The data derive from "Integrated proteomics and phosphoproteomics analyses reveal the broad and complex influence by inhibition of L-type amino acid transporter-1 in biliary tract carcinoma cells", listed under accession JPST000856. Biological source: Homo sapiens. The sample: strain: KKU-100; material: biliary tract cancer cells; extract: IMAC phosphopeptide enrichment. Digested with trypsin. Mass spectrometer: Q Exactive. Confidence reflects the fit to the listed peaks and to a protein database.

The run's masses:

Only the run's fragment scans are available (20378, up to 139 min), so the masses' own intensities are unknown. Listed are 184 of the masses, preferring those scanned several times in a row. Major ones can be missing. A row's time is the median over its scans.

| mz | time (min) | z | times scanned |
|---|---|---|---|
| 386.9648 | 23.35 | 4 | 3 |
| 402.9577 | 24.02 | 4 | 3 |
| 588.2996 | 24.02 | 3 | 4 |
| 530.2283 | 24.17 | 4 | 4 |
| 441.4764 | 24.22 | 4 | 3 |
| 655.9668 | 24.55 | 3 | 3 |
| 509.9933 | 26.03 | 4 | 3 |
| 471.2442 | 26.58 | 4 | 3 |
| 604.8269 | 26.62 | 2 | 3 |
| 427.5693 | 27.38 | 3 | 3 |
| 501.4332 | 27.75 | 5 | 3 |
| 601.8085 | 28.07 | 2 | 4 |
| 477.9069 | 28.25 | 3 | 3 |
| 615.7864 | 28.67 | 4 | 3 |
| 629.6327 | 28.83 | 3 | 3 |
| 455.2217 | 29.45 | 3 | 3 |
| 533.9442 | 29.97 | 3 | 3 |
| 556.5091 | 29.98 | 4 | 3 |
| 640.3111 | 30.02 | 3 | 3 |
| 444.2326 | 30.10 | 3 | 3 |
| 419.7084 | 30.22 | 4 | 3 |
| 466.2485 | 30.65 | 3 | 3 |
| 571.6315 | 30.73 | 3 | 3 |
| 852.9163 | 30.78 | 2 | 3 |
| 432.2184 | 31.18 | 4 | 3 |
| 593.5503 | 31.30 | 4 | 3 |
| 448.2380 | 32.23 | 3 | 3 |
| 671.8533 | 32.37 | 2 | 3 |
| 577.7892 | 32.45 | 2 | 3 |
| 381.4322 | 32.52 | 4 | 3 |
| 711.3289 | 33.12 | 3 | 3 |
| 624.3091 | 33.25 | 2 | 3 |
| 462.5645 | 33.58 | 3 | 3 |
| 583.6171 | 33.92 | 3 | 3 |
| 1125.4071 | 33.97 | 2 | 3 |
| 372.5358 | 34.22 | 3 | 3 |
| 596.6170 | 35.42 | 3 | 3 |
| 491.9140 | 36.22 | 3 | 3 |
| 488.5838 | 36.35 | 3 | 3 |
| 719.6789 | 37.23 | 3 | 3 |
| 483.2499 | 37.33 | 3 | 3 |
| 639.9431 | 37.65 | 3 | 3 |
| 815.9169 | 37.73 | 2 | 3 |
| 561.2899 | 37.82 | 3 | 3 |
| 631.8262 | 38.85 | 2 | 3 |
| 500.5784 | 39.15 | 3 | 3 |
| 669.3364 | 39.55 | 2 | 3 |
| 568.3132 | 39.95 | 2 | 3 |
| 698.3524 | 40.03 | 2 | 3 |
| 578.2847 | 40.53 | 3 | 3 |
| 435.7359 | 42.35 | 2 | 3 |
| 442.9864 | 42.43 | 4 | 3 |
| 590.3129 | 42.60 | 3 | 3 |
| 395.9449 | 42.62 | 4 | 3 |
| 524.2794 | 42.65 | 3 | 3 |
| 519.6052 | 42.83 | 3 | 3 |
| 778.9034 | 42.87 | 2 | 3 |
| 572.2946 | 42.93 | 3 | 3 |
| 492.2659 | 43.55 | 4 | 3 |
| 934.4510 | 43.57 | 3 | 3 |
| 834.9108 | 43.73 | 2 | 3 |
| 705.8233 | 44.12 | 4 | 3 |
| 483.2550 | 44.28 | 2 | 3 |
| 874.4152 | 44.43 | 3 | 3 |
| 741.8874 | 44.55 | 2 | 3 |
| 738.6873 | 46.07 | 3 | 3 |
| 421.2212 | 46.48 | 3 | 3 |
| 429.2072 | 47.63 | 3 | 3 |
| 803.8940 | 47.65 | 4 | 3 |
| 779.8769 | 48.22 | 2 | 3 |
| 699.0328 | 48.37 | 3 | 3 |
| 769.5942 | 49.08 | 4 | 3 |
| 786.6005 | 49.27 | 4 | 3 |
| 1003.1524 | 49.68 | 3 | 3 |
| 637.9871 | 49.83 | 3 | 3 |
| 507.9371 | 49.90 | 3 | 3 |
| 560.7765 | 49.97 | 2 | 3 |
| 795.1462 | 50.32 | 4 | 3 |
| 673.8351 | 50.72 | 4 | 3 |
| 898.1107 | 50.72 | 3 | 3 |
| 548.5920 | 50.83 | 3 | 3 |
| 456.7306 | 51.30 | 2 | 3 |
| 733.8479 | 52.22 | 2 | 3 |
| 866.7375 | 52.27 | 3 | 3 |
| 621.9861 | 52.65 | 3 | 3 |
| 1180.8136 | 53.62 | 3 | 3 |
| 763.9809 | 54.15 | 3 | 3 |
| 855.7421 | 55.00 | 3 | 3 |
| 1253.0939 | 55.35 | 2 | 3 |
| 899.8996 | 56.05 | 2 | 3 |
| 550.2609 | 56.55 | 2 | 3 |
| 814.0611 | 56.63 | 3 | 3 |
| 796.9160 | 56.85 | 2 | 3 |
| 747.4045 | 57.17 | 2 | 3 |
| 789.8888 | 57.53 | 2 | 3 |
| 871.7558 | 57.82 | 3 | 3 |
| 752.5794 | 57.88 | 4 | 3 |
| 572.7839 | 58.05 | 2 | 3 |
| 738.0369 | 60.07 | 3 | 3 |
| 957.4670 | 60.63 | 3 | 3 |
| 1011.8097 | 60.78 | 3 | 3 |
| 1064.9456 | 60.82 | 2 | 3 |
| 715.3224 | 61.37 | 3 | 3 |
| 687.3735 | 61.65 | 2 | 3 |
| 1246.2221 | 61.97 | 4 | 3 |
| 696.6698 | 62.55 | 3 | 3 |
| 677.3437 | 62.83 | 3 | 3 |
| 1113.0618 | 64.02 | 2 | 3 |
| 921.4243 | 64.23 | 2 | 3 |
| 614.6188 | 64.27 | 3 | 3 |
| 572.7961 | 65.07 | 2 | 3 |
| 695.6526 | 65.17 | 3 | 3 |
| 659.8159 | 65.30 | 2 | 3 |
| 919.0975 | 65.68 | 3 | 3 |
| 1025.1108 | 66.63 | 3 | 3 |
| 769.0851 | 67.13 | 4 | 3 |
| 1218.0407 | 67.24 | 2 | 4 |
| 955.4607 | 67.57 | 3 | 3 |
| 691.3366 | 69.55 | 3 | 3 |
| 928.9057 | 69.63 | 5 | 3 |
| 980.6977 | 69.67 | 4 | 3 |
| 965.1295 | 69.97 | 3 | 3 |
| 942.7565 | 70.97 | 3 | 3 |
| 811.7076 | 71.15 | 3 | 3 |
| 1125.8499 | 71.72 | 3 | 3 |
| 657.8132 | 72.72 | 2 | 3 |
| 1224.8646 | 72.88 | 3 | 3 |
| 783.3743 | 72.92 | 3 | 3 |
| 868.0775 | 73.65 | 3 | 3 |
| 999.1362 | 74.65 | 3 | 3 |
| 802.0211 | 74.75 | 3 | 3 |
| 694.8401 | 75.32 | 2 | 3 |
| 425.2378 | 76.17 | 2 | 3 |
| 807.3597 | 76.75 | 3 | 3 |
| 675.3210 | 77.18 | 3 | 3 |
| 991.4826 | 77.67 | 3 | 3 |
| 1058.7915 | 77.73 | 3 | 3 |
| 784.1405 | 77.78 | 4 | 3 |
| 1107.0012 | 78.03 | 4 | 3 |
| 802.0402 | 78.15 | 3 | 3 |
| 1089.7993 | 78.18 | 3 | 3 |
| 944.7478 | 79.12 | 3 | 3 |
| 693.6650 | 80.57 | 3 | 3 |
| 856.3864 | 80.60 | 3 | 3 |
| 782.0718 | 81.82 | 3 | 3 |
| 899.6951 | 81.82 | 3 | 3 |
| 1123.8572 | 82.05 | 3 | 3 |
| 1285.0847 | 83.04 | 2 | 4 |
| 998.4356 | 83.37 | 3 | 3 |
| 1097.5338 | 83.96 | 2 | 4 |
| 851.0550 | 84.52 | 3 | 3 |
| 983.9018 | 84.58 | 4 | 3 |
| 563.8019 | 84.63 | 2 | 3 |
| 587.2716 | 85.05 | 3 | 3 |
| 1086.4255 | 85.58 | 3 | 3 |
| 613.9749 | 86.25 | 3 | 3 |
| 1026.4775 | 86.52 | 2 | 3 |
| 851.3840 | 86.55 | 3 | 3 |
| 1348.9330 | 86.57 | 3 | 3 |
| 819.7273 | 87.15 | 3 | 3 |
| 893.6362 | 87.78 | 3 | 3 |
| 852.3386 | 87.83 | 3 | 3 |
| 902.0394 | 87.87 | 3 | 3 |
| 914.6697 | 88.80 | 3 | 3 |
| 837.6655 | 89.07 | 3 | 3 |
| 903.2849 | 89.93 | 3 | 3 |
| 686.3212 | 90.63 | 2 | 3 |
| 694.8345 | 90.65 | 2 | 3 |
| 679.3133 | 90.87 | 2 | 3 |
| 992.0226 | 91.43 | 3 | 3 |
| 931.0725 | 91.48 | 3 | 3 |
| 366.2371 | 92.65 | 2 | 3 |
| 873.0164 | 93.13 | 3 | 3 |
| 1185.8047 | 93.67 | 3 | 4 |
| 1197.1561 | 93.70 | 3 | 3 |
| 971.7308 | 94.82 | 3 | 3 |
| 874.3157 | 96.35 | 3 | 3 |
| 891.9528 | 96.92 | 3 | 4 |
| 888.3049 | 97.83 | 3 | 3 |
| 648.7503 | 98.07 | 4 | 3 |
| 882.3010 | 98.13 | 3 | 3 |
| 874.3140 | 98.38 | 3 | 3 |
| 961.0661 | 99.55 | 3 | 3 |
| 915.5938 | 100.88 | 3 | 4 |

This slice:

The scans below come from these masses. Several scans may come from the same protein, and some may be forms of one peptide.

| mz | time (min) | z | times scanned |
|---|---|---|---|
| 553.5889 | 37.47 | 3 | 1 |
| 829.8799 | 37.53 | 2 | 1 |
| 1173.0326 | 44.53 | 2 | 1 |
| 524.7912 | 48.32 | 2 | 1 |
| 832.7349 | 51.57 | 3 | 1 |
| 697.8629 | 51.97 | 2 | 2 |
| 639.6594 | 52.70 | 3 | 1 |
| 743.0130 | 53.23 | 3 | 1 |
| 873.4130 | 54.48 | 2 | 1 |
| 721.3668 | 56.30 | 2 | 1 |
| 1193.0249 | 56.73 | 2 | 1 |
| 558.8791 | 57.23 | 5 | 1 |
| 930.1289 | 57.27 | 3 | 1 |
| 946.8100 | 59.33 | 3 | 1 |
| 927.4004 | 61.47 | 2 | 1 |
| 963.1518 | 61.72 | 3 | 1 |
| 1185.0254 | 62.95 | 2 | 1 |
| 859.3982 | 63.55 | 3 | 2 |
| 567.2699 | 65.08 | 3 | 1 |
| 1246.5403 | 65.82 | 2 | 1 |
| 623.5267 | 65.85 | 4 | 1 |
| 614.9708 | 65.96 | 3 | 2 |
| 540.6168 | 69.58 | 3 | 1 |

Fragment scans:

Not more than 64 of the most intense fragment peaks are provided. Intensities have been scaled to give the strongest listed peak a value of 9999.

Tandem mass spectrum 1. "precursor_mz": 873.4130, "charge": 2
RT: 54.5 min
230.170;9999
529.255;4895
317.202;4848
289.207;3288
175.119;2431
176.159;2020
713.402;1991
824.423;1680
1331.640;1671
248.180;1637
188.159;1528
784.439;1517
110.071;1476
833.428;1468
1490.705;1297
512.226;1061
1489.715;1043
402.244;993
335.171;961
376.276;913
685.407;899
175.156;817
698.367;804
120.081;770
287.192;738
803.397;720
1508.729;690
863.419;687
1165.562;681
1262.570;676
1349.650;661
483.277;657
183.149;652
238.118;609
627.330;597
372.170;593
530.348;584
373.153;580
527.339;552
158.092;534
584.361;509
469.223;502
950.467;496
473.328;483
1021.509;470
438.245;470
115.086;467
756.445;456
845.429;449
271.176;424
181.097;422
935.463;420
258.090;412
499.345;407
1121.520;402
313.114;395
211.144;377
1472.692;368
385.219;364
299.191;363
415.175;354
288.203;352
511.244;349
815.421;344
ID: [TMT6plex]-SPS[Phospho]GSAFGSQENLR, probability 0.75; or [TMT6plex]-S[Phospho]PSGSAFGSQENLR, probability 0.10
Same sequence; the site is what is uncertain.
Fragment assignments under the best match:
ion	m/z
whole tag	230.170
b1	317.202
a1	289.207
y1	175.119
precursor-H3PO4 2+	824.423
y13-H3PO4	1331.640
y3	402.244
b6-H3PO4	698.367
immonium F	120.081
y7	803.397
y11	1165.562
b3-H3PO4	483.277
b5-H3PO4	627.330
y1-NH3	158.092
y8	950.467
y9	1021.509
b7-H3PO4	845.429
y2-NH3	271.176
y3-NH3	385.219
y2	288.203

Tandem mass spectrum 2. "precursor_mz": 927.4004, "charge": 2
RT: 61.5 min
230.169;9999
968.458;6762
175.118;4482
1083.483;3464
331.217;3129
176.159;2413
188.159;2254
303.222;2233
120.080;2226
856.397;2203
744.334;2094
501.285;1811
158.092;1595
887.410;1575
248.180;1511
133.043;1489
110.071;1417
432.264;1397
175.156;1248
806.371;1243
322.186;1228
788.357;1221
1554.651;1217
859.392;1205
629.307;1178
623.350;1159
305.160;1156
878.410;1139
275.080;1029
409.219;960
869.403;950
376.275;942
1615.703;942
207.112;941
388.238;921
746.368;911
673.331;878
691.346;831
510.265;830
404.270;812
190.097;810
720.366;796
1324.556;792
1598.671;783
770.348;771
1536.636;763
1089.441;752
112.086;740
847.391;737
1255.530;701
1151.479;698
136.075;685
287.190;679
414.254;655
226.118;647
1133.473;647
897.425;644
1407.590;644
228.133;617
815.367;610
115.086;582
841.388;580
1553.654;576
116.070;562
ID: [TMT6plex]-TTS[Phospho]GDDAC[Carbamidomethyl]NLTSFR, probability 0.98
Fragment assignments:
ion	m/z
whole tag	230.169
y8	968.458
y1	175.118
y9	1083.483
b1	331.217
a1	303.222
immonium F	120.080
b3-H3PO4	501.285
y1-NH3	158.092
immonium C(cam)	133.043
b2	432.264
y2	322.186
b6-H3PO4	788.357
b7-H3PO4	859.392
y5	623.350
y2-NH3	305.160
precursor-H3PO4 2+	878.410
int(C[Carbamidomethyl]N)	275.080
y3	409.219
b5-H3PO4	673.331
y4	510.265
a2	404.270
y6-NH3	720.366
y12-H3PO4	1324.556
immonium R-NH3	112.086
y11	1255.530
b2-H2O	414.254
b9-H3PO4	1133.473
y7	897.425
int(NL)	228.133

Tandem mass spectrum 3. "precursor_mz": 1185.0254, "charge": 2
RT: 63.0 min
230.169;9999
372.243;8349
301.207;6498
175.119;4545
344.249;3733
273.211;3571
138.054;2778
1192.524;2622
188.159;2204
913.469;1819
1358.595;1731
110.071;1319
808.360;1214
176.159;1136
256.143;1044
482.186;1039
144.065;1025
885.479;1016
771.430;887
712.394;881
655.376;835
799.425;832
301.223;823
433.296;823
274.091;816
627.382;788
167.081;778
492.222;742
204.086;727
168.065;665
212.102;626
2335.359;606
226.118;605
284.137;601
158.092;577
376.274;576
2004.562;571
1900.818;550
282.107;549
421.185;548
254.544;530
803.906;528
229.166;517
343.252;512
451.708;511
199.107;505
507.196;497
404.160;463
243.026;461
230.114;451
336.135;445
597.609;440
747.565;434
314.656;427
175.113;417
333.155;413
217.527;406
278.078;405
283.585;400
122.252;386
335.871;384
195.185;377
ID: [TMT6plex]-AAPWGSNPS[Phospho]PSAESTQAMDR, probability 0.98
Fragment assignments:
ion	m/z
whole tag	230.169
b2	372.243
b1	301.207
y1	175.119
a2	344.249
a1	273.211
y11	1192.524
b7	913.469
y13-H3PO4	1358.595
y7	808.360
int(PW-CO)	256.143
a7	885.479
a6	771.430
b5	712.394
b4	655.376
b6	799.425
a4	627.382
y4	492.222
int(NP)	212.102
int(PW)	284.137
y1-NH3	158.092
y3	421.185
y3-NH3	404.160
int(TQ)	230.114

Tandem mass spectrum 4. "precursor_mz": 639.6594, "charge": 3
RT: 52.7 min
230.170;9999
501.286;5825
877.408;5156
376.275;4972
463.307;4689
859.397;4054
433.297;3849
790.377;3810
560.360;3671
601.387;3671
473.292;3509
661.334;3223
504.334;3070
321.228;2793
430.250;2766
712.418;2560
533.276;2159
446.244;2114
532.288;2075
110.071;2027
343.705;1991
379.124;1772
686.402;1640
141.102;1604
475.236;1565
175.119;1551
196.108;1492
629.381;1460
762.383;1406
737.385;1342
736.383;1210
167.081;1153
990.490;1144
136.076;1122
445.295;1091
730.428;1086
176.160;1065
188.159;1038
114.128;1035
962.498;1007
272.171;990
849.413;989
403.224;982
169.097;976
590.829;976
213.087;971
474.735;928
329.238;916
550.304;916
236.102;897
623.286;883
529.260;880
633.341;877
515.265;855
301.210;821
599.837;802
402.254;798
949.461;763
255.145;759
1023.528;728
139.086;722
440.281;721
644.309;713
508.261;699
ID: [TMT6plex]-SESQESLVTS[Phospho]PSK[TMT6plex], probability 0.95
Fragment assignments:
ion	m/z
whole tag	230.170
b6	877.408
y1	376.275
y2	463.307
b6-H2O	859.397
b5	790.377
y3	560.360
b4	661.334
b3	533.276
b2	446.244
y4-H3PO4	629.381
a5	762.383
b7	990.490
y2-H2O	445.295
y5-H3PO4	730.428
a7	962.498
y3-NH3 2+	272.171
a6	849.413
a4	633.341
b3-H2O	515.265
y7-NH3	1023.528
b4-NH3	644.309

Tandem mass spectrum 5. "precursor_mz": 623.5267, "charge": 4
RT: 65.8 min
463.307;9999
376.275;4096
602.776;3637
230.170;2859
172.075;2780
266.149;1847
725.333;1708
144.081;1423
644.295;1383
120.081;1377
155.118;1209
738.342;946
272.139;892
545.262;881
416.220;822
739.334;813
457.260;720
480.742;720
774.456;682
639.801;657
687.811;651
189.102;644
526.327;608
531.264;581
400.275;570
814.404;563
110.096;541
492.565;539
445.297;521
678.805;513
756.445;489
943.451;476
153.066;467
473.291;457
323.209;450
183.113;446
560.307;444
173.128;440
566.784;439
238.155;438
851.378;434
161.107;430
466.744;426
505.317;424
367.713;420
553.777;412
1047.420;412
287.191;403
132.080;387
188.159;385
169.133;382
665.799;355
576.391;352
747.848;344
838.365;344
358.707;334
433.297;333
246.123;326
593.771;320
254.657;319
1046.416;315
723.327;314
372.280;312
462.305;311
ID: [TMT6plex]-GLC[Carbamidomethyl]RDEEDT[Phospho]SFES[Phospho]LSK[TMT6plex], probability 0.85; or [TMT6plex]-GLC[Carbamidomethyl]RDEEDTS[Phospho]FES[Phospho]LSK[TMT6plex], probability 0.10
Same sequence; the site is what is uncertain.
Fragment assignments under the best match:
ion	m/z
y2	463.307
y1	376.275
b8 2+	602.776
whole tag	230.170
b9-H3PO4 2+	644.295
immonium F	120.081
b7 2+	545.262
b5 2+	416.220
b6 2+	480.742
y5-H3PO4	774.456
b10-H3PO4 2+	687.811
b2	400.275
b5-NH3	814.404
y2-H2O	445.297
b6-NH3	943.451
y4-H3PO4 2+	323.209
b3	560.307
b1	287.191
y3	576.391
b4 2+	358.707
b8-H2O 2+	593.771
y14 2+	1046.416
a2	372.280

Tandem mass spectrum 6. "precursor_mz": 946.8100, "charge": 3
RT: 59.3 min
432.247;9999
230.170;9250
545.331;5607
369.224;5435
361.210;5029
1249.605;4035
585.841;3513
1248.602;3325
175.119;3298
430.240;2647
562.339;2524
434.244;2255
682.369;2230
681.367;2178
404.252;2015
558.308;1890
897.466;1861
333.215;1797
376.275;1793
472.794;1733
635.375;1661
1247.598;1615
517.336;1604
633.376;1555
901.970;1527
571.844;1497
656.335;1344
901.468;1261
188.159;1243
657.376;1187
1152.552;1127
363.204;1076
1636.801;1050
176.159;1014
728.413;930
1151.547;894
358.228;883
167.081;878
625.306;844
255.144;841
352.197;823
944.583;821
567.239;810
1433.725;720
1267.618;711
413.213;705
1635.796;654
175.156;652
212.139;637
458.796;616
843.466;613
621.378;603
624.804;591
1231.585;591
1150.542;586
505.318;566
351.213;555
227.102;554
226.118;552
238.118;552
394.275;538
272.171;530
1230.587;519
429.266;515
ID: [TMT6plex]-EK[TMT6plex]VEPEVLSTDTQTS[Phospho]PEPGTR, probability 0.70; or [TMT6plex]-EK[TMT6plex]VEPEVLSTDTQT[Phospho]SPEPGTR, probability 0.10; or [TMT6plex]-EK[TMT6plex]VEPEVLSTDT[Phospho]QTSPEPGTR, probability 0.05
Same sequence; the site is what is uncertain.
Fragment assignments under the best match:
ion	m/z
whole tag	230.170
b6 2+	585.841
y1	175.119
y4	430.240
b4 2+	472.794
b7 2+	635.375
y6	656.335
b4	944.583
y4-NH3	413.213
b11 2+	843.466

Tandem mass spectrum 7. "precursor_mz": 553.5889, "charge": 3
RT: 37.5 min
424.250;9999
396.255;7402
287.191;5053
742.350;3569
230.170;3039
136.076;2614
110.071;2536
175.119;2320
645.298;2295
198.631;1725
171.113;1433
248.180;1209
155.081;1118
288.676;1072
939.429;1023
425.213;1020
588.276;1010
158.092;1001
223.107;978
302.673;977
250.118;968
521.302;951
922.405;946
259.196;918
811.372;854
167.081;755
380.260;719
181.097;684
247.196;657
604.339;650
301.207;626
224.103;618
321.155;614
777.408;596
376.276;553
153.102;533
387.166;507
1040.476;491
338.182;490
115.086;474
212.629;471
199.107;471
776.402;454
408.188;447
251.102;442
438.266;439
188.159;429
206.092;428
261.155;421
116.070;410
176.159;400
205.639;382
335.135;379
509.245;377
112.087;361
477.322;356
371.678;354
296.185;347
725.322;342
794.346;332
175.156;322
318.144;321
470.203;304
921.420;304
ID: [TMT6plex]-GHPTQS[Phospho]PGYSYR, probability 0.80; or [TMT6plex]-GHPT[Phospho]QSPGYSYR, probability 0.15
Same sequence; the site is what is uncertain.
Fragment assignments under the best match:
ion	m/z
b2	424.250
a2	396.255
b1	287.191
y6	742.350
whole tag	230.170
immonium Y	136.076
immonium H	110.071
y1	175.119
y5	645.298
int(PT-CO)	171.113
int(PG)	155.081
y8-H3PO4	939.429
y3	425.213
y4	588.276
y1-NH3	158.092
int(YS-CO)	223.107
b4-H2O 2+	302.673
b3	521.302
a1	259.196
y7-H3PO4	811.372
int(PT-H2O)	181.097
b4-H2O	604.339
y2-NH3	321.155
y9-H3PO4	1040.476
y2	338.182
b2 2+	212.629
int(PT)	199.107
y3-NH3	408.188
int(YS)	251.102
b3 2+	261.155
immonium R-NH3	112.087
y6 2+	371.678
y6-NH3	725.322
int(PGY)	318.144

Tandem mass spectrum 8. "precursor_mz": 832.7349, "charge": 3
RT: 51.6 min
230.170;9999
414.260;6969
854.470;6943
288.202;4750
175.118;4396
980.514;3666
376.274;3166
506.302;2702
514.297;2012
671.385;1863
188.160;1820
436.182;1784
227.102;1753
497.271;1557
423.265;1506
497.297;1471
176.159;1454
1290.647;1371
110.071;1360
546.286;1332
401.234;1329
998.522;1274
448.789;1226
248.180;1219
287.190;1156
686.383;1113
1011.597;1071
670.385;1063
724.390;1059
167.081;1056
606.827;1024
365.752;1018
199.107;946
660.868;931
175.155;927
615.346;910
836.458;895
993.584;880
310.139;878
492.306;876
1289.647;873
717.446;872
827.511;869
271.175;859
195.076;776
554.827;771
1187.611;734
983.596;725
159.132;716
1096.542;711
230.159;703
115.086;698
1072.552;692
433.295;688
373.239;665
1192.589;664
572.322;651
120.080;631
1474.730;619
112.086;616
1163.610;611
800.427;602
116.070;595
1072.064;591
ID: [TMT6plex]-GNK[TMT6plex]S[Phospho]PSPPDGS[Phospho]PAATPEIR, probability 0.60; or [TMT6plex]-GNK[TMT6plex]SPS[Phospho]PPDGS[Phospho]PAATPEIR, probability 0.40
Same sequence; the site is what is uncertain.
Fragment assignments under the best match:
ion	m/z
whole tag	230.170
b4-H3PO4 2+	414.260
y8	854.470
y2	288.202
y1	175.118
y10-H3PO4	980.514
b6-H3PO4 2+	506.302
y4	514.297
int(PE)	227.102
y4-NH3	497.271
y13-H3PO4 13C	1290.647
b6-H2O 2+	546.286
b2	401.234
b1	287.190
y6	686.383
b6-H3PO4	1011.597
int(TP)	199.107
b9-H3PO4 2+	660.868
y5	615.346
y8-H2O	836.458
int(PPD)	310.139
y13-H3PO4	1289.647
b4-H3PO4	827.511
y2-NH3	271.175
b7-H3PO4 2+	554.827
a2	373.239
y12-H3PO4	1192.589
immonium R-NH3	112.086

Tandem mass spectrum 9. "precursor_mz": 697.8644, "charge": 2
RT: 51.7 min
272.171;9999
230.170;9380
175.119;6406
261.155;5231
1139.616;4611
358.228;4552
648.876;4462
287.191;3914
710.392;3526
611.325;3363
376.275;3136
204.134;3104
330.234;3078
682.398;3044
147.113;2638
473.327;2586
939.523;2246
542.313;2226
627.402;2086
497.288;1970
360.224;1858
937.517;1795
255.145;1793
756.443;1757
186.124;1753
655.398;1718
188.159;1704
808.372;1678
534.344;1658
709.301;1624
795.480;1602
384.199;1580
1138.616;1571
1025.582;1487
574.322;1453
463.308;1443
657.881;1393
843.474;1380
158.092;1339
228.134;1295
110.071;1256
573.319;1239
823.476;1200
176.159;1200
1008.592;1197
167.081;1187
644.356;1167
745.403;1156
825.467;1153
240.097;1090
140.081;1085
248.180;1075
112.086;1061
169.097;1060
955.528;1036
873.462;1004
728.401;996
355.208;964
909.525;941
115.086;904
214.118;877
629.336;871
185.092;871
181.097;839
ID: [TMT6plex]-GAPSITSVT[Phospho]PR, probability 0.98
Fragment assignments:
ion	m/z
y2	272.171
whole tag	230.170
y1	175.119
b2	358.228
precursor-H3PO4 2+	648.876
b1	287.191
a2	330.234
y9-H3PO4	939.523
b4	542.313
a5	627.402
y2-NH3	255.145
b6	756.443
b5	655.398
b9-H3PO4	1025.582
b7	843.474
y1-NH3	158.092
b7-H2O	825.467
immonium R-NH3	112.086
y3-H3PO4	355.208

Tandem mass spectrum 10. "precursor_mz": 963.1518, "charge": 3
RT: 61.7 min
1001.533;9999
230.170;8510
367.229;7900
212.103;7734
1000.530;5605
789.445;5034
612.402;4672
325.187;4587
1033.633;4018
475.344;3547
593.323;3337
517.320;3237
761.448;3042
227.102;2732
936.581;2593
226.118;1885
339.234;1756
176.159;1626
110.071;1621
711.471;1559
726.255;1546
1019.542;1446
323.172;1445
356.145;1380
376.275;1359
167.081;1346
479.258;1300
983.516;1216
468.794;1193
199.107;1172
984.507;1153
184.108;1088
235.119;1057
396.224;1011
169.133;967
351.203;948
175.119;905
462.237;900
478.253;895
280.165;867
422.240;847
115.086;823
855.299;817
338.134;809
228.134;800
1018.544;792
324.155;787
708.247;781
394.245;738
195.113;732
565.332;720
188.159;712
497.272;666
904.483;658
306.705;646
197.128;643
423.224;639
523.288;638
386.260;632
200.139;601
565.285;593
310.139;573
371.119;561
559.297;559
ID: [TMT6plex]-HPEPVPEEGS[Phospho]EDELPPQVHK[TMT6plex]V, probability 0.90
Fragment assignments:
ion	m/z
whole tag	230.170
b1	367.229
b5	789.445
y3	612.402
int(PQV)	325.187
y7	1033.633
y2	475.344
b3	593.323
y7 2+	517.320
a5	761.448
y6	936.581
a1	339.234
immonium H	110.071
y4	711.471
int(PPQ)	323.172
int(PEE)	356.145
y6 2+	468.794
int(PPQV)	422.240
int(PEE-H2O)	338.134
int(PEP)	324.155
a3	565.332
y3 2+	306.705
int(PEPV)	423.224
int(PPQVH)	559.297

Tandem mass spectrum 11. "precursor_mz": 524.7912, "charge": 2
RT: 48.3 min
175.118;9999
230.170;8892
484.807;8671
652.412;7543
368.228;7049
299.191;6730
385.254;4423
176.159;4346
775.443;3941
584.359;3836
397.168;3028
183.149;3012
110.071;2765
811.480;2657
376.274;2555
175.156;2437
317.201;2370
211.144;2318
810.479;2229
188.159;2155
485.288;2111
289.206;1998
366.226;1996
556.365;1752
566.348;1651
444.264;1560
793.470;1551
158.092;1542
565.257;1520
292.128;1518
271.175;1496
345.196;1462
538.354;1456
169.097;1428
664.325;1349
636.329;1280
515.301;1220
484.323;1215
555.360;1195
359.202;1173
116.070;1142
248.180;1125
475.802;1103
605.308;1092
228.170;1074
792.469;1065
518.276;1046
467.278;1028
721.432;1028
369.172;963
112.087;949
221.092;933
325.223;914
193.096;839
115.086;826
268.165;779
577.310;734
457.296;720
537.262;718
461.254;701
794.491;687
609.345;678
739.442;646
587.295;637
ID: [TMT6plex]-S[Phospho]PAVPLR, probability 0.80
Fragment assignments:
ion	m/z
y1	175.118
whole tag	230.170
y6	652.412
y3-NH3	368.228
y3	385.254
b1	397.168
b4-H3PO4	566.348
y1-NH3	158.092
b3	565.257
y2-NH3	271.175
b4	664.325
a4	636.329
y4	484.323
y5	555.360
precursor-H3PO4 2+	475.802
b3-H3PO4	467.278
a1	369.172
immonium R-NH3	112.087
int(PAV)	268.165
a3	537.262

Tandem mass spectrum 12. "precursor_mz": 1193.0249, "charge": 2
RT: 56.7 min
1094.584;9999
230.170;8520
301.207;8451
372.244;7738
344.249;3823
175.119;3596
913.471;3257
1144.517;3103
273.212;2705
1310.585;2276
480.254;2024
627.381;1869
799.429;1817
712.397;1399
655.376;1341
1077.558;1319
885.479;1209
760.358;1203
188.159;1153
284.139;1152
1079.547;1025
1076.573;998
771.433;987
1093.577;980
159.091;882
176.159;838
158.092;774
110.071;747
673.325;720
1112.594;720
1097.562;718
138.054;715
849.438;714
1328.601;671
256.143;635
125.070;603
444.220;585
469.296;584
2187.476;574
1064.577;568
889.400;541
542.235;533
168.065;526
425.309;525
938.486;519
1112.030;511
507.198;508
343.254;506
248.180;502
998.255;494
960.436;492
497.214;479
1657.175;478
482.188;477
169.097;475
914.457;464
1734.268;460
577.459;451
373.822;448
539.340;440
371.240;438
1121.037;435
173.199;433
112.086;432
ID: [TMT6plex]-AAPWGSNPSPS[Phospho]AESTQAM[Oxidation]DR, probability 0.30; or [TMT6plex]-AAPWGSNPSPSAES[Phospho]TQAM[Oxidation]DR, probability 0.25; or [TMT6plex]-AAPWGSNPSPSAEST[Phospho]QAM[Oxidation]DR, probability 0.20; or [TMT6plex]-AAPWGSNPS[Phospho]PSAESTQAM[Oxidation]DR, probability 0.10
Same sequence; the site is what is uncertain.
Fragment assignments under the best match:
ion	m/z
whole tag	230.170
b1	301.207
b2	372.244
a2	344.249
y1	175.119
b7	913.471
a1	273.212
a4	627.381
b6	799.429
b5	712.397
b4	655.376
a7	885.479
y7-CH4SO	760.358
int(PW)	284.139
b9-H2O	1079.547
a6	771.433
immonium W	159.091
y1-NH3	158.092
y6-CH4SO	673.325
b9	1097.562
int(PW-CO)	256.143
y4-CH4SO	444.220
b3	469.296
y8-CH4SO	889.400
int(PWGSN)	542.235
y9-CH4SO	960.436
int(AP)	169.097
immonium R-NH3	112.086

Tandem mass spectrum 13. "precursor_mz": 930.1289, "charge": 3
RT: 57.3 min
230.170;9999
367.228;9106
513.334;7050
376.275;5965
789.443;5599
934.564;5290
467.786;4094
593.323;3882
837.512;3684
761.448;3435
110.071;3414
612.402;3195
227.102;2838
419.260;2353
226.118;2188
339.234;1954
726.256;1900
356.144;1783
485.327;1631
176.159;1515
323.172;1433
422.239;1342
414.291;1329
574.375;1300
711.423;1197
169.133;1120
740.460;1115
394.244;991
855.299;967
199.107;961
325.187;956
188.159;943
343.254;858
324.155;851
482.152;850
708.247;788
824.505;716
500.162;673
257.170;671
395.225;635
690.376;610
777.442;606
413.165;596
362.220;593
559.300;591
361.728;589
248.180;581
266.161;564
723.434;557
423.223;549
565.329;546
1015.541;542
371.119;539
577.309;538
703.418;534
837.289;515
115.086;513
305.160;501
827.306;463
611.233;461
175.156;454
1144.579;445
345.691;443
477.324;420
Compared with scan 10, the neutral mass is about 99.07 Da lighter. Recurring here: scan 10's b1, b3 and b5. Moved by the same mass, divided by the ion's charge: scan 10's y2 to 376.275 (y1 here), y3 to 513.334 (y2 here), y3 2+ to 257.170 (y2 2+ here), y4 to 612.402 (y3 here), y6 to 837.512 (y5 here).
ID: [TMT6plex]-HPEPVPEEGS[Phospho]EDELPPQVHK[TMT6plex], probability 0.99
Fragment assignments:
ion	m/z
whole tag	230.170
b1	367.228
y2	513.334
y1	376.275
b5	789.443
y6	934.564
y6 2+	467.786
b3	593.323
y5	837.512
a5	761.448
immonium H	110.071
y3	612.402
int(PE)	227.102
y5 2+	419.260
int(PQ)	226.118
a1	339.234
int(PEE)	356.144
int(PPQ)	323.172
int(PPQV)	422.239
y4	740.460
int(PE-CO)	199.107
int(PQV)	325.187
int(PEP)	324.155
y2 2+	257.170
b5 2+	395.225
b4	690.376
int(PEEG)	413.165
y4-NH3 2+	362.220
int(PPQVH)	559.300
y4-NH3	723.434
int(PEPV)	423.223
a3	565.329
b7	1015.541
b8	1144.579
b4 2+	345.691

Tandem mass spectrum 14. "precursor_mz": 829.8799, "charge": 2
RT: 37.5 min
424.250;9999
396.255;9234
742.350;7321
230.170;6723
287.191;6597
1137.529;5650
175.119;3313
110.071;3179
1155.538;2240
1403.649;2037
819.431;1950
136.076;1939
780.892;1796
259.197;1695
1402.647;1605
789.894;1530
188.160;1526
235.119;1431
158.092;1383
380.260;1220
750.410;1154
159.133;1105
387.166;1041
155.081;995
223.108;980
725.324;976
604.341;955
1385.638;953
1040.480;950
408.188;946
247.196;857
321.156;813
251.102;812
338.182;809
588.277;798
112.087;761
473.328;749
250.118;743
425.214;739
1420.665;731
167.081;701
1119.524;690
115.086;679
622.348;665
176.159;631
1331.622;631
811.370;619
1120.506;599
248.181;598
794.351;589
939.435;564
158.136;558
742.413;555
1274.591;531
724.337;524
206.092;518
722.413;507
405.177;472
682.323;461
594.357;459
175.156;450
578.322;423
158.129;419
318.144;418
ID: [TMT6plex]-GHPTQS[Phospho]PGYSYR, probability 0.99
Fragment assignments:
ion	m/z
b2	424.250
a2	396.255
y6	742.350
whole tag	230.170
b1	287.191
y10-H3PO4	1137.529
y1	175.119
immonium H	110.071
b6-H3PO4	819.431
immonium Y	136.076
precursor-H3PO4 2+	780.892
a1	259.197
int(HP)	235.119
y1-NH3	158.092
b5	750.410
int(PG)	155.081
int(YS-CO)	223.108
y6-NH3	725.324
b4-H2O	604.341
y9-H3PO4	1040.480
y3-NH3	408.188
y2-NH3	321.156
int(YS)	251.102
y2	338.182
y4	588.277
immonium R-NH3	112.087
y3	425.214
b4	622.348
y7-H3PO4	811.370
y8-H3PO4	939.435
y11-H3PO4	1274.591
y6-H2O	724.337
a5	722.413
int(PGYS)	405.177
a4	594.357
int(PGY)	318.144

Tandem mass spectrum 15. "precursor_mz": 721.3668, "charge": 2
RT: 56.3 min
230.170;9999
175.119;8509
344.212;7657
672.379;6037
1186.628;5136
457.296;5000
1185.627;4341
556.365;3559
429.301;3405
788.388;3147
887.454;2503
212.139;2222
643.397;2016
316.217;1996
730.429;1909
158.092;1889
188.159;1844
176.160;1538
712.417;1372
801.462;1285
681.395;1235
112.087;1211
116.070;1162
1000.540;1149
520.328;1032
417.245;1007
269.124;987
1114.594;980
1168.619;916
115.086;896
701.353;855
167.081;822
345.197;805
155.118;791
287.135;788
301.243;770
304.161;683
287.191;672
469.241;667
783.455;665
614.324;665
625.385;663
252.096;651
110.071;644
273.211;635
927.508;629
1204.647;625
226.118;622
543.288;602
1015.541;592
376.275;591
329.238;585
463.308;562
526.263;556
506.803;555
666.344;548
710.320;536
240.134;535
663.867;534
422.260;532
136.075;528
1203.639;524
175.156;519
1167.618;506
ID: [TMT6plex]-NIVSSAGS[Phospho]LER, probability 0.99
Fragment assignments:
ion	m/z
whole tag	230.170
y1	175.119
b1	344.212
precursor-H3PO4 2+	672.379
b2	457.296
b3	556.365
a2	429.301
y8-H3PO4	788.388
y9-H3PO4	887.454
b4	643.397
a1	316.217
b5	730.429
y1-NH3	158.092
b5-H2O	712.417
b6	801.462
immonium R-NH3	112.087
y10-H3PO4	1000.540
y3	417.245
y7-H3PO4	701.353
y2-NH3	287.135
y2	304.161
b6-H2O	783.455
y6-H3PO4	614.324
b4-H2O	625.385
b8-H3PO4	927.508
y5-H3PO4	543.288

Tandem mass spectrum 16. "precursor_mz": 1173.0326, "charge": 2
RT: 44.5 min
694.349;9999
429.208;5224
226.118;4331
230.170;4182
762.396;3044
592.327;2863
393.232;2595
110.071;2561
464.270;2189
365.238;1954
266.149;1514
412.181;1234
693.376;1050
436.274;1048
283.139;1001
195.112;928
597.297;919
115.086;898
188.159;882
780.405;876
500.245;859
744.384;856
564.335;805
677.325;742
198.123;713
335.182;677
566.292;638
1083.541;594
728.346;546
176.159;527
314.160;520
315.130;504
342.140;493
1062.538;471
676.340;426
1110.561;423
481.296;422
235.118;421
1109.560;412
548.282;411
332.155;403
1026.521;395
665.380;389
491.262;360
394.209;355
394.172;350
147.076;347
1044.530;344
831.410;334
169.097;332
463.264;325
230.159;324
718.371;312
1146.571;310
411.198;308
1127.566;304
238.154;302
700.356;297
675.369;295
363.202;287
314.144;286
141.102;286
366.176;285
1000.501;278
ID: [TMT6plex]-YAQTS[Phospho]PQGM[Oxidation]PQHPPAPQGQ, probability 0.98
Fragment assignments:
ion	m/z
y7	694.349
y4	429.208
int(PQ)	226.118
whole tag	230.170
b5-H3PO4	762.396
b3	592.327
b1	393.232
immonium H	110.071
b2	464.270
a1	365.238
int(PPA)	266.149
y4-NH3	412.181
b4	693.376
a2	436.274
int(PQG)	283.139
int(PP)	195.112
y6	597.297
y5	500.245
a3	564.335
y7-NH3	677.325
int(PQ-CO)	198.123
y3-NH3	315.130
int(HP)	235.118
int(PPAPQG)	548.282
y3	332.155
a4	665.380
int(PPAPQ)	491.262
int(PAPQ)	394.209
y1	147.076
b8-H3PO4	1044.530
y8	831.410
int(PA)	169.097
y4-H2O	411.198
b4-H2O	675.369
int(PPAP)	363.202
y3-H2O	314.144
int(PA-CO)	141.102

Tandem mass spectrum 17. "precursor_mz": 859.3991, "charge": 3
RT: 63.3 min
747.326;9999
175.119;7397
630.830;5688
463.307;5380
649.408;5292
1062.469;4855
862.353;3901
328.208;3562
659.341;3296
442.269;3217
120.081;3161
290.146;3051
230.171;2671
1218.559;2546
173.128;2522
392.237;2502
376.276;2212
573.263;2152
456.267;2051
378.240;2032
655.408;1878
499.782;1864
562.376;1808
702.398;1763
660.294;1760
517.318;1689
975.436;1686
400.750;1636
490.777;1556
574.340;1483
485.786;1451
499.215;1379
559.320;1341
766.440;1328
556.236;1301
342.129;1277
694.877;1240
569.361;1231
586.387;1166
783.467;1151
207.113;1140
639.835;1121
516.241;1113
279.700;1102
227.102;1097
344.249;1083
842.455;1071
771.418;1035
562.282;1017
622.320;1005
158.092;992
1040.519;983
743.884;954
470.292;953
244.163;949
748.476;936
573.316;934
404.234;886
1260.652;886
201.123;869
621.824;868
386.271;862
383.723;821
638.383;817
ID: [TMT6plex]-RTVS[Phospho]QQSFDGVSLDSSGPEDR, probability 0.99
Fragment assignments:
ion	m/z
y7	747.326
y1	175.119
b9-H3PO4 2+	630.830
y10	1062.469
y8	862.353
b4-H3PO4 2+	328.208
b10-H3PO4 2+	659.341
immonium F	120.081
y2	290.146
whole tag	230.171
y12	1218.559
int(TV-CO)	173.128
b5-H3PO4 2+	392.237
y5	573.263
b6-H3PO4 2+	456.267
b4-H3PO4	655.408
b7-H3PO4 2+	499.782
y6	660.294
y9	975.436
y4-NH3	499.215
y5-NH3	556.236
int(PED)	342.129
b3-NH3	569.361
b3	586.387
b5-H3PO4	783.467
y4	516.241
int(PE)	227.102
y1-NH3	158.092
b2-NH3	470.292
b2 2+	244.163
b8-H3PO4 2+	573.316
b9-H3PO4	1260.652
int(TV)	201.123
b1	386.271

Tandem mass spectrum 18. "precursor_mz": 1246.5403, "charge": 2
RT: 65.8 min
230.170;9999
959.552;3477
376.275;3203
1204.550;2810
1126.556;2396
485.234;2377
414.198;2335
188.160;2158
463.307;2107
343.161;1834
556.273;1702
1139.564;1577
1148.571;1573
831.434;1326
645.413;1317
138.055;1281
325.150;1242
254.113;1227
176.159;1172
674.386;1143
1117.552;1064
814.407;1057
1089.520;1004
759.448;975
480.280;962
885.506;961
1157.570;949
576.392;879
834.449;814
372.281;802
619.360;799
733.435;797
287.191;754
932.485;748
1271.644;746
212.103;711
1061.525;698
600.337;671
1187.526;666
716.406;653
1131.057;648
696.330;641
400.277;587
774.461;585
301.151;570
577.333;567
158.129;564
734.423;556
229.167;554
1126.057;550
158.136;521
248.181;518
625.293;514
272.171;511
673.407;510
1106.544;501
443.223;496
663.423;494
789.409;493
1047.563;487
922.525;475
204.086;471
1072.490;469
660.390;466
ID: [TMT6plex]-GLC[Carbamidomethyl]RDEEDT[Phospho]SFES[Phospho]LSK[TMT6plex] picked at isotope +1, probability 0.40; or [TMT6plex]-GLC[Carbamidomethyl]RDEEDTS[Phospho]FES[Phospho]LSK[TMT6plex] picked at isotope +1, probability 0.30; or [TMT6plex]-GLC[Carbamidomethyl]RDEEDT[Phospho]S[Phospho]FESLSK[TMT6plex] picked at isotope +1, probability 0.25
Same sequence; the site is what is uncertain.
Fragment assignments under the best match:
ion	m/z
whole tag	230.170
y1	376.275
b8	1204.550
y2	463.307
b5	831.434
y4-H3PO4	645.413
b5-NH3	814.407
b7	1089.520
y3	576.392
a2	372.281
b1	287.191
a7	1061.525
b8-NH3	1187.526
b4	716.406
b2	400.277
y5-H3PO4	774.461
b7-NH3	1072.490

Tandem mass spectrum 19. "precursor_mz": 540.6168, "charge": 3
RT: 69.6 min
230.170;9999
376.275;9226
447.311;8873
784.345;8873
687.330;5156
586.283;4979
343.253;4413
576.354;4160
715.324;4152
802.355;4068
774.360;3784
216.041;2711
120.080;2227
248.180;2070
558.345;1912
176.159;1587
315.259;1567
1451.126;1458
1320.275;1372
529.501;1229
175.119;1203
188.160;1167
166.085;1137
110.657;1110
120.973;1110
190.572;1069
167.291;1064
ID: [TMT6plex]-IY[Phospho]ESIEEAK[TMT6plex], probability 0.99
Fragment assignments:
ion	m/z
whole tag	230.170
y1	376.275
y2	447.311
b4-H2O	784.345
a3	687.330
b2	586.283
b1	343.253
y3	576.354
b3	715.324
b4	802.355
a4	774.360
immonium Y(ph)	216.041
y3-H2O	558.345
a1	315.259

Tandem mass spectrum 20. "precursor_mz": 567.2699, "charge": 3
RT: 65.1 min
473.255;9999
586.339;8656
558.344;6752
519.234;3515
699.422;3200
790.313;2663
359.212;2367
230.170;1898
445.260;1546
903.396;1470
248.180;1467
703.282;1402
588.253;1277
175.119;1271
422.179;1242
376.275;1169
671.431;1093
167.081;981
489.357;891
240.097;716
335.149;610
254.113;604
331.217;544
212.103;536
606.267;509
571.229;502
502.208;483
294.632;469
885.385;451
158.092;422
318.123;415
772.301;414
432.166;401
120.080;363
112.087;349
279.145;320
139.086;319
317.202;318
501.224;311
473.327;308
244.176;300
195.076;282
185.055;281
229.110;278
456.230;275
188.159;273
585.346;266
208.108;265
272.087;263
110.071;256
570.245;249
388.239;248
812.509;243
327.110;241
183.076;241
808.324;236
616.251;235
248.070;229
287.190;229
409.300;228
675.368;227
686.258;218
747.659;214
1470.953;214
ID: [TMT6plex]-ENLLLSDS[Phospho]PSC[Carbamidomethyl]R, probability 0.95
Fragment assignments:
ion	m/z
b2	473.255
b3	586.339
a3	558.344
y4	519.234
b4	699.422
y7-H3PO4	790.313
b1	359.212
whole tag	230.170
a2	445.260
y8-H3PO4	903.396
y6-H3PO4	703.282
y5-H3PO4	588.253
y1	175.119
y3	422.179
a4	671.431
y2	335.149
a1	331.217
y4-NH3	502.208
y5-H3PO4 2+	294.632
y1-NH3	158.092
y2-NH3	318.123
immonium R-NH3	112.087
y4-H2O	501.224
b2-NH3	456.230
b5	812.509
int(SC[Carbamidomethyl])	248.070

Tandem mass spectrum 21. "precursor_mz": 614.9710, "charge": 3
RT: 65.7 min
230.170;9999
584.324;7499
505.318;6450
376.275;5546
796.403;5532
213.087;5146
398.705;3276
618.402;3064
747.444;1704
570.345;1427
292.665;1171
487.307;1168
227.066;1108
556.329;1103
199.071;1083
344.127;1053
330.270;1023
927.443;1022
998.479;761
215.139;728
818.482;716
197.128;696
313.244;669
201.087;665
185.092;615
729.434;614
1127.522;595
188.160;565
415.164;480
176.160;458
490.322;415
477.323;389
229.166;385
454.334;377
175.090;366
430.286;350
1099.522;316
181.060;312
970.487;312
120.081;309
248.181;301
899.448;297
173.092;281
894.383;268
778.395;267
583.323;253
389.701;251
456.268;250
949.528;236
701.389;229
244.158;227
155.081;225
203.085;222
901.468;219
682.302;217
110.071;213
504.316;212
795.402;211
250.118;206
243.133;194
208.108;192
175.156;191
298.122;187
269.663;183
ID: [Acetyl]-S[Phospho]DK[TMT6plex]PDMAEIEK[TMT6plex], probability 0.99
Fragment assignments:
ion	m/z
whole tag	230.170
b3-H3PO4	584.324
y2	505.318
y1	376.275
b5-H3PO4	796.403
int(PD)	213.087
b5-H3PO4 2+	398.705
y3	618.402
y4	747.444
int(DK[TMT6plex]P)	570.345
b3-H3PO4 2+	292.665
y2-H2O	487.307
b2-H3PO4	227.066
int(PDM)	344.127
b6-H3PO4	927.443
b7-H3PO4	998.479
int(EI-CO)	215.139
y5	818.482
int(AE)	201.087
int(PD-CO)	185.092
y4-H2O	729.434
b8-H3PO4	1127.522
int(PDMA)	415.164
int(MA-CO)	175.090
int(AE-CO)	173.092
b5	894.383
y6	949.528
int(K[TMT6plex]PDM)	701.389
y2-H2O 2+	244.158
int(MA)	203.085
b3	682.302
int(EI)	243.133

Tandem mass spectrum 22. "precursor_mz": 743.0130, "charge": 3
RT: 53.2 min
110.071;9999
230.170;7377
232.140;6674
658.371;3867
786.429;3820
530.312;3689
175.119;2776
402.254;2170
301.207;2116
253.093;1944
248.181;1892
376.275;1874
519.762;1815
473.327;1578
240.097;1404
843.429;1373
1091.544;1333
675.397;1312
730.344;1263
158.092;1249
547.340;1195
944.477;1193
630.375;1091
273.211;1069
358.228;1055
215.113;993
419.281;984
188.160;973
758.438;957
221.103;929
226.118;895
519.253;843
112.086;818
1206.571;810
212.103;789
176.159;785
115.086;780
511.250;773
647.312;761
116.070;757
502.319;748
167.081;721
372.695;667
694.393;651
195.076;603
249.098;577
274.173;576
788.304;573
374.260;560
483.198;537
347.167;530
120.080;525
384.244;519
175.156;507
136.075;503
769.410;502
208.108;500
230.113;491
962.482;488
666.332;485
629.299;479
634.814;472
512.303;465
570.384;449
ID: [TMT6plex]-ATQQQHDFTLT[Phospho]QTADGR, probability 0.95
Fragment assignments:
ion	m/z
immonium H	110.071
whole tag	230.170
y2	232.140
b4	658.371
b5	786.429
b3	530.312
y1	175.119
b2	402.254
b1	301.207
int(HD)	253.093
b7 2+	519.762
y8-H3PO4	843.429
y10-H3PO4	1091.544
y7-H3PO4	730.344
y1-NH3	158.092
y9-H3PO4	944.477
a4	630.375
a1	273.211
y2-NH3	215.113
a5	758.438
y5	519.253
immonium R-NH3	112.086
y11-H3PO4	1206.571
int(TQ-H2O)	212.103
b7-NH3 2+	511.250
y6	647.312
a3	502.319
a2	374.260
y3	347.167
immonium F	120.080
b2-H2O	384.244
b5-NH3	769.410
int(TQ)	230.113
y6-H2O	629.299
b9-H2O 2+	634.814
b3-H2O	512.303

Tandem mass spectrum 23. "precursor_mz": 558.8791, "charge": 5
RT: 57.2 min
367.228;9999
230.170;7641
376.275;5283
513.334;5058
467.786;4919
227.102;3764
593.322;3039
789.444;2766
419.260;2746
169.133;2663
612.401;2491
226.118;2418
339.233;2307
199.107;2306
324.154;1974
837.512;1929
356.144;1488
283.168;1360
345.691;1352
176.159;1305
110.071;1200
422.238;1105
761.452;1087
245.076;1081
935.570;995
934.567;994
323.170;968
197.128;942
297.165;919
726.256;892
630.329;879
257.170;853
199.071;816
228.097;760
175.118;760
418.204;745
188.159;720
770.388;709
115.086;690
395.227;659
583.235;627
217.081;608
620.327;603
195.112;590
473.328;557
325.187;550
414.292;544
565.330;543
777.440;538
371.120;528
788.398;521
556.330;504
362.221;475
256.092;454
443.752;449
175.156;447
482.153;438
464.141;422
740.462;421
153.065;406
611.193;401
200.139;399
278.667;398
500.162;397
ID: [TMT6plex]-HPEPVPEEGS[Phospho]EDELPPQVHK[TMT6plex] picked at isotope +2, probability 0.99
Fragment assignments:
ion	m/z
b1	367.228
whole tag	230.170
y1	376.275
y2	513.334
y6 2+	467.786
int(PE)	227.102
b3	593.322
b5	789.444
y5 2+	419.260
int(PV-CO)	169.133
y3	612.401
int(PQ)	226.118
a1	339.233
int(PE-CO)	199.107
int(PEP)	324.154
y5	837.512
int(PEE)	356.144
b4 2+	345.691
immonium H	110.071
int(PPQV)	422.238
a5	761.452
int(ED)	245.076
y6 13C	935.570
y6	934.567
int(PPQ)	323.170
int(PV)	197.128
b3 2+	297.165
y2 2+	257.170
b5 2+	395.227
int(ED-CO)	217.081
int(PP)	195.112
int(PQV)	325.187
a3	565.330
y4-NH3 2+	362.221
b6 2+	443.752
y4	740.462

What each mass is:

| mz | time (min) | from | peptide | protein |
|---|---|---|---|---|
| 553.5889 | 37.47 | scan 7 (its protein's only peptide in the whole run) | [TMT6plex]-GHPTQS[Phospho]PGYSYR (site uncertain) | SETD5 (rests on one peptide) |
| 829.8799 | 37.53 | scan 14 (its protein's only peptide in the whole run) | [TMT6plex]-GHPTQS[Phospho]PGYSYR | SETD5 (rests on one peptide) |
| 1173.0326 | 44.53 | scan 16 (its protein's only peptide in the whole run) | [TMT6plex]-YAQTS[Phospho]PQGM[Oxidation]PQHPPAPQGQ | FUBP1 (rests on one peptide) |
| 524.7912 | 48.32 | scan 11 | [TMT6plex]-S[Phospho]PAVPLR (uncertain) | - |
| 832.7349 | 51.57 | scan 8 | [TMT6plex]-GNK[TMT6plex]S[Phospho]PSPPDGS[Phospho]PAATPEIR (site uncertain) | BIN1 |
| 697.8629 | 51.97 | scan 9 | [TMT6plex]-GAPSITSVT[Phospho]PR | TANK |
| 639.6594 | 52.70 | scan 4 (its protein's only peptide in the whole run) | [TMT6plex]-SESQESLVTS[Phospho]PSK[TMT6plex] | ASXL2 (rests on one peptide) |
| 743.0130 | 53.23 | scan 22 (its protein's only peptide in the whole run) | [TMT6plex]-ATQQQHDFTLT[Phospho]QTADGR | PRKDC (rests on one peptide) |
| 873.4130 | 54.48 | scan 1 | [TMT6plex]-SPS[Phospho]GSAFGSQENLR (site uncertain) | DOCK7 |
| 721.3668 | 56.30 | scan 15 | [TMT6plex]-NIVSSAGS[Phospho]LER | DOCK7 |
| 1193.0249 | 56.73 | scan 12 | [TMT6plex]-AAPWGSNPSPS[Phospho]AESTQAM[Oxidation]DR (site uncertain) | DOCK7 |
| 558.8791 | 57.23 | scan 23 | [TMT6plex]-HPEPVPEEGS[Phospho]EDELPPQVHK[TMT6plex] picked at isotope +2 | ATG9A |
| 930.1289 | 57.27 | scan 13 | [TMT6plex]-HPEPVPEEGS[Phospho]EDELPPQVHK[TMT6plex] | ATG9A |
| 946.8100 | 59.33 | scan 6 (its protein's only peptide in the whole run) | [TMT6plex]-EK[TMT6plex]VEPEVLSTDTQTS[Phospho]PEPGTR (site uncertain) | KDM5A (rests on one peptide) |
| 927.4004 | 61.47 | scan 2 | [TMT6plex]-TTS[Phospho]GDDAC[Carbamidomethyl]NLTSFR | DOCK7 |
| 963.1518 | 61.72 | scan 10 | [TMT6plex]-HPEPVPEEGS[Phospho]EDELPPQVHK[TMT6plex]V | ATG9A |
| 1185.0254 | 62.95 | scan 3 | [TMT6plex]-AAPWGSNPS[Phospho]PSAESTQAMDR | DOCK7 |
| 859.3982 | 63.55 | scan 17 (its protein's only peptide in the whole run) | [TMT6plex]-RTVS[Phospho]QQSFDGVSLDSSGPEDR | BLTP3A (rests on one peptide) |
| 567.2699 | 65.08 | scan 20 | [TMT6plex]-ENLLLSDS[Phospho]PSC[Carbamidomethyl]R | ROCK2 |
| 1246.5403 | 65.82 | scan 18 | [TMT6plex]-GLC[Carbamidomethyl]RDEEDT[Phospho]SFES[Phospho]LSK[TMT6plex] picked at isotope +1 (site uncertain) | TANK |
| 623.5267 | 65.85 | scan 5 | [TMT6plex]-GLC[Carbamidomethyl]RDEEDT[Phospho]SFES[Phospho]LSK[TMT6plex] (site uncertain) | TANK |
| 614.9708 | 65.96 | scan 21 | [Acetyl]-S[Phospho]DK[TMT6plex]PDMAEIEK[TMT6plex] | TMSB4X |
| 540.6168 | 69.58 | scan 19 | [TMT6plex]-IY[Phospho]ESIEEAK[TMT6plex] | ROCK2 |

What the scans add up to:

- Scans 1, 2, 3, 12 and 15: 4 peptides of Dedicator of cytokinesis protein 7 (DOCK7, Q96N67). These scans cover residues 407-417, 450-463, 938-957 and 1430-1443 of its 2140 residues.
- Scans 5, 9 and 18: 2 peptides of TRAF family member-associated NF-kappa-B activator (TANK, Q92844). These scans cover residues 205-231 of its 425 residues.
- Scans 10, 13 and 23: 2 peptides of Autophagy-related protein 9A (ATG9A, Q7Z3C6). These scans cover residues 819-839 of its 839 residues.
- Scans 19 and 20: 2 peptides of Rho-associated protein kinase 2 (ROCK2, O75116). These scans cover residues 418-429 and 721-729 of its 1388 residues.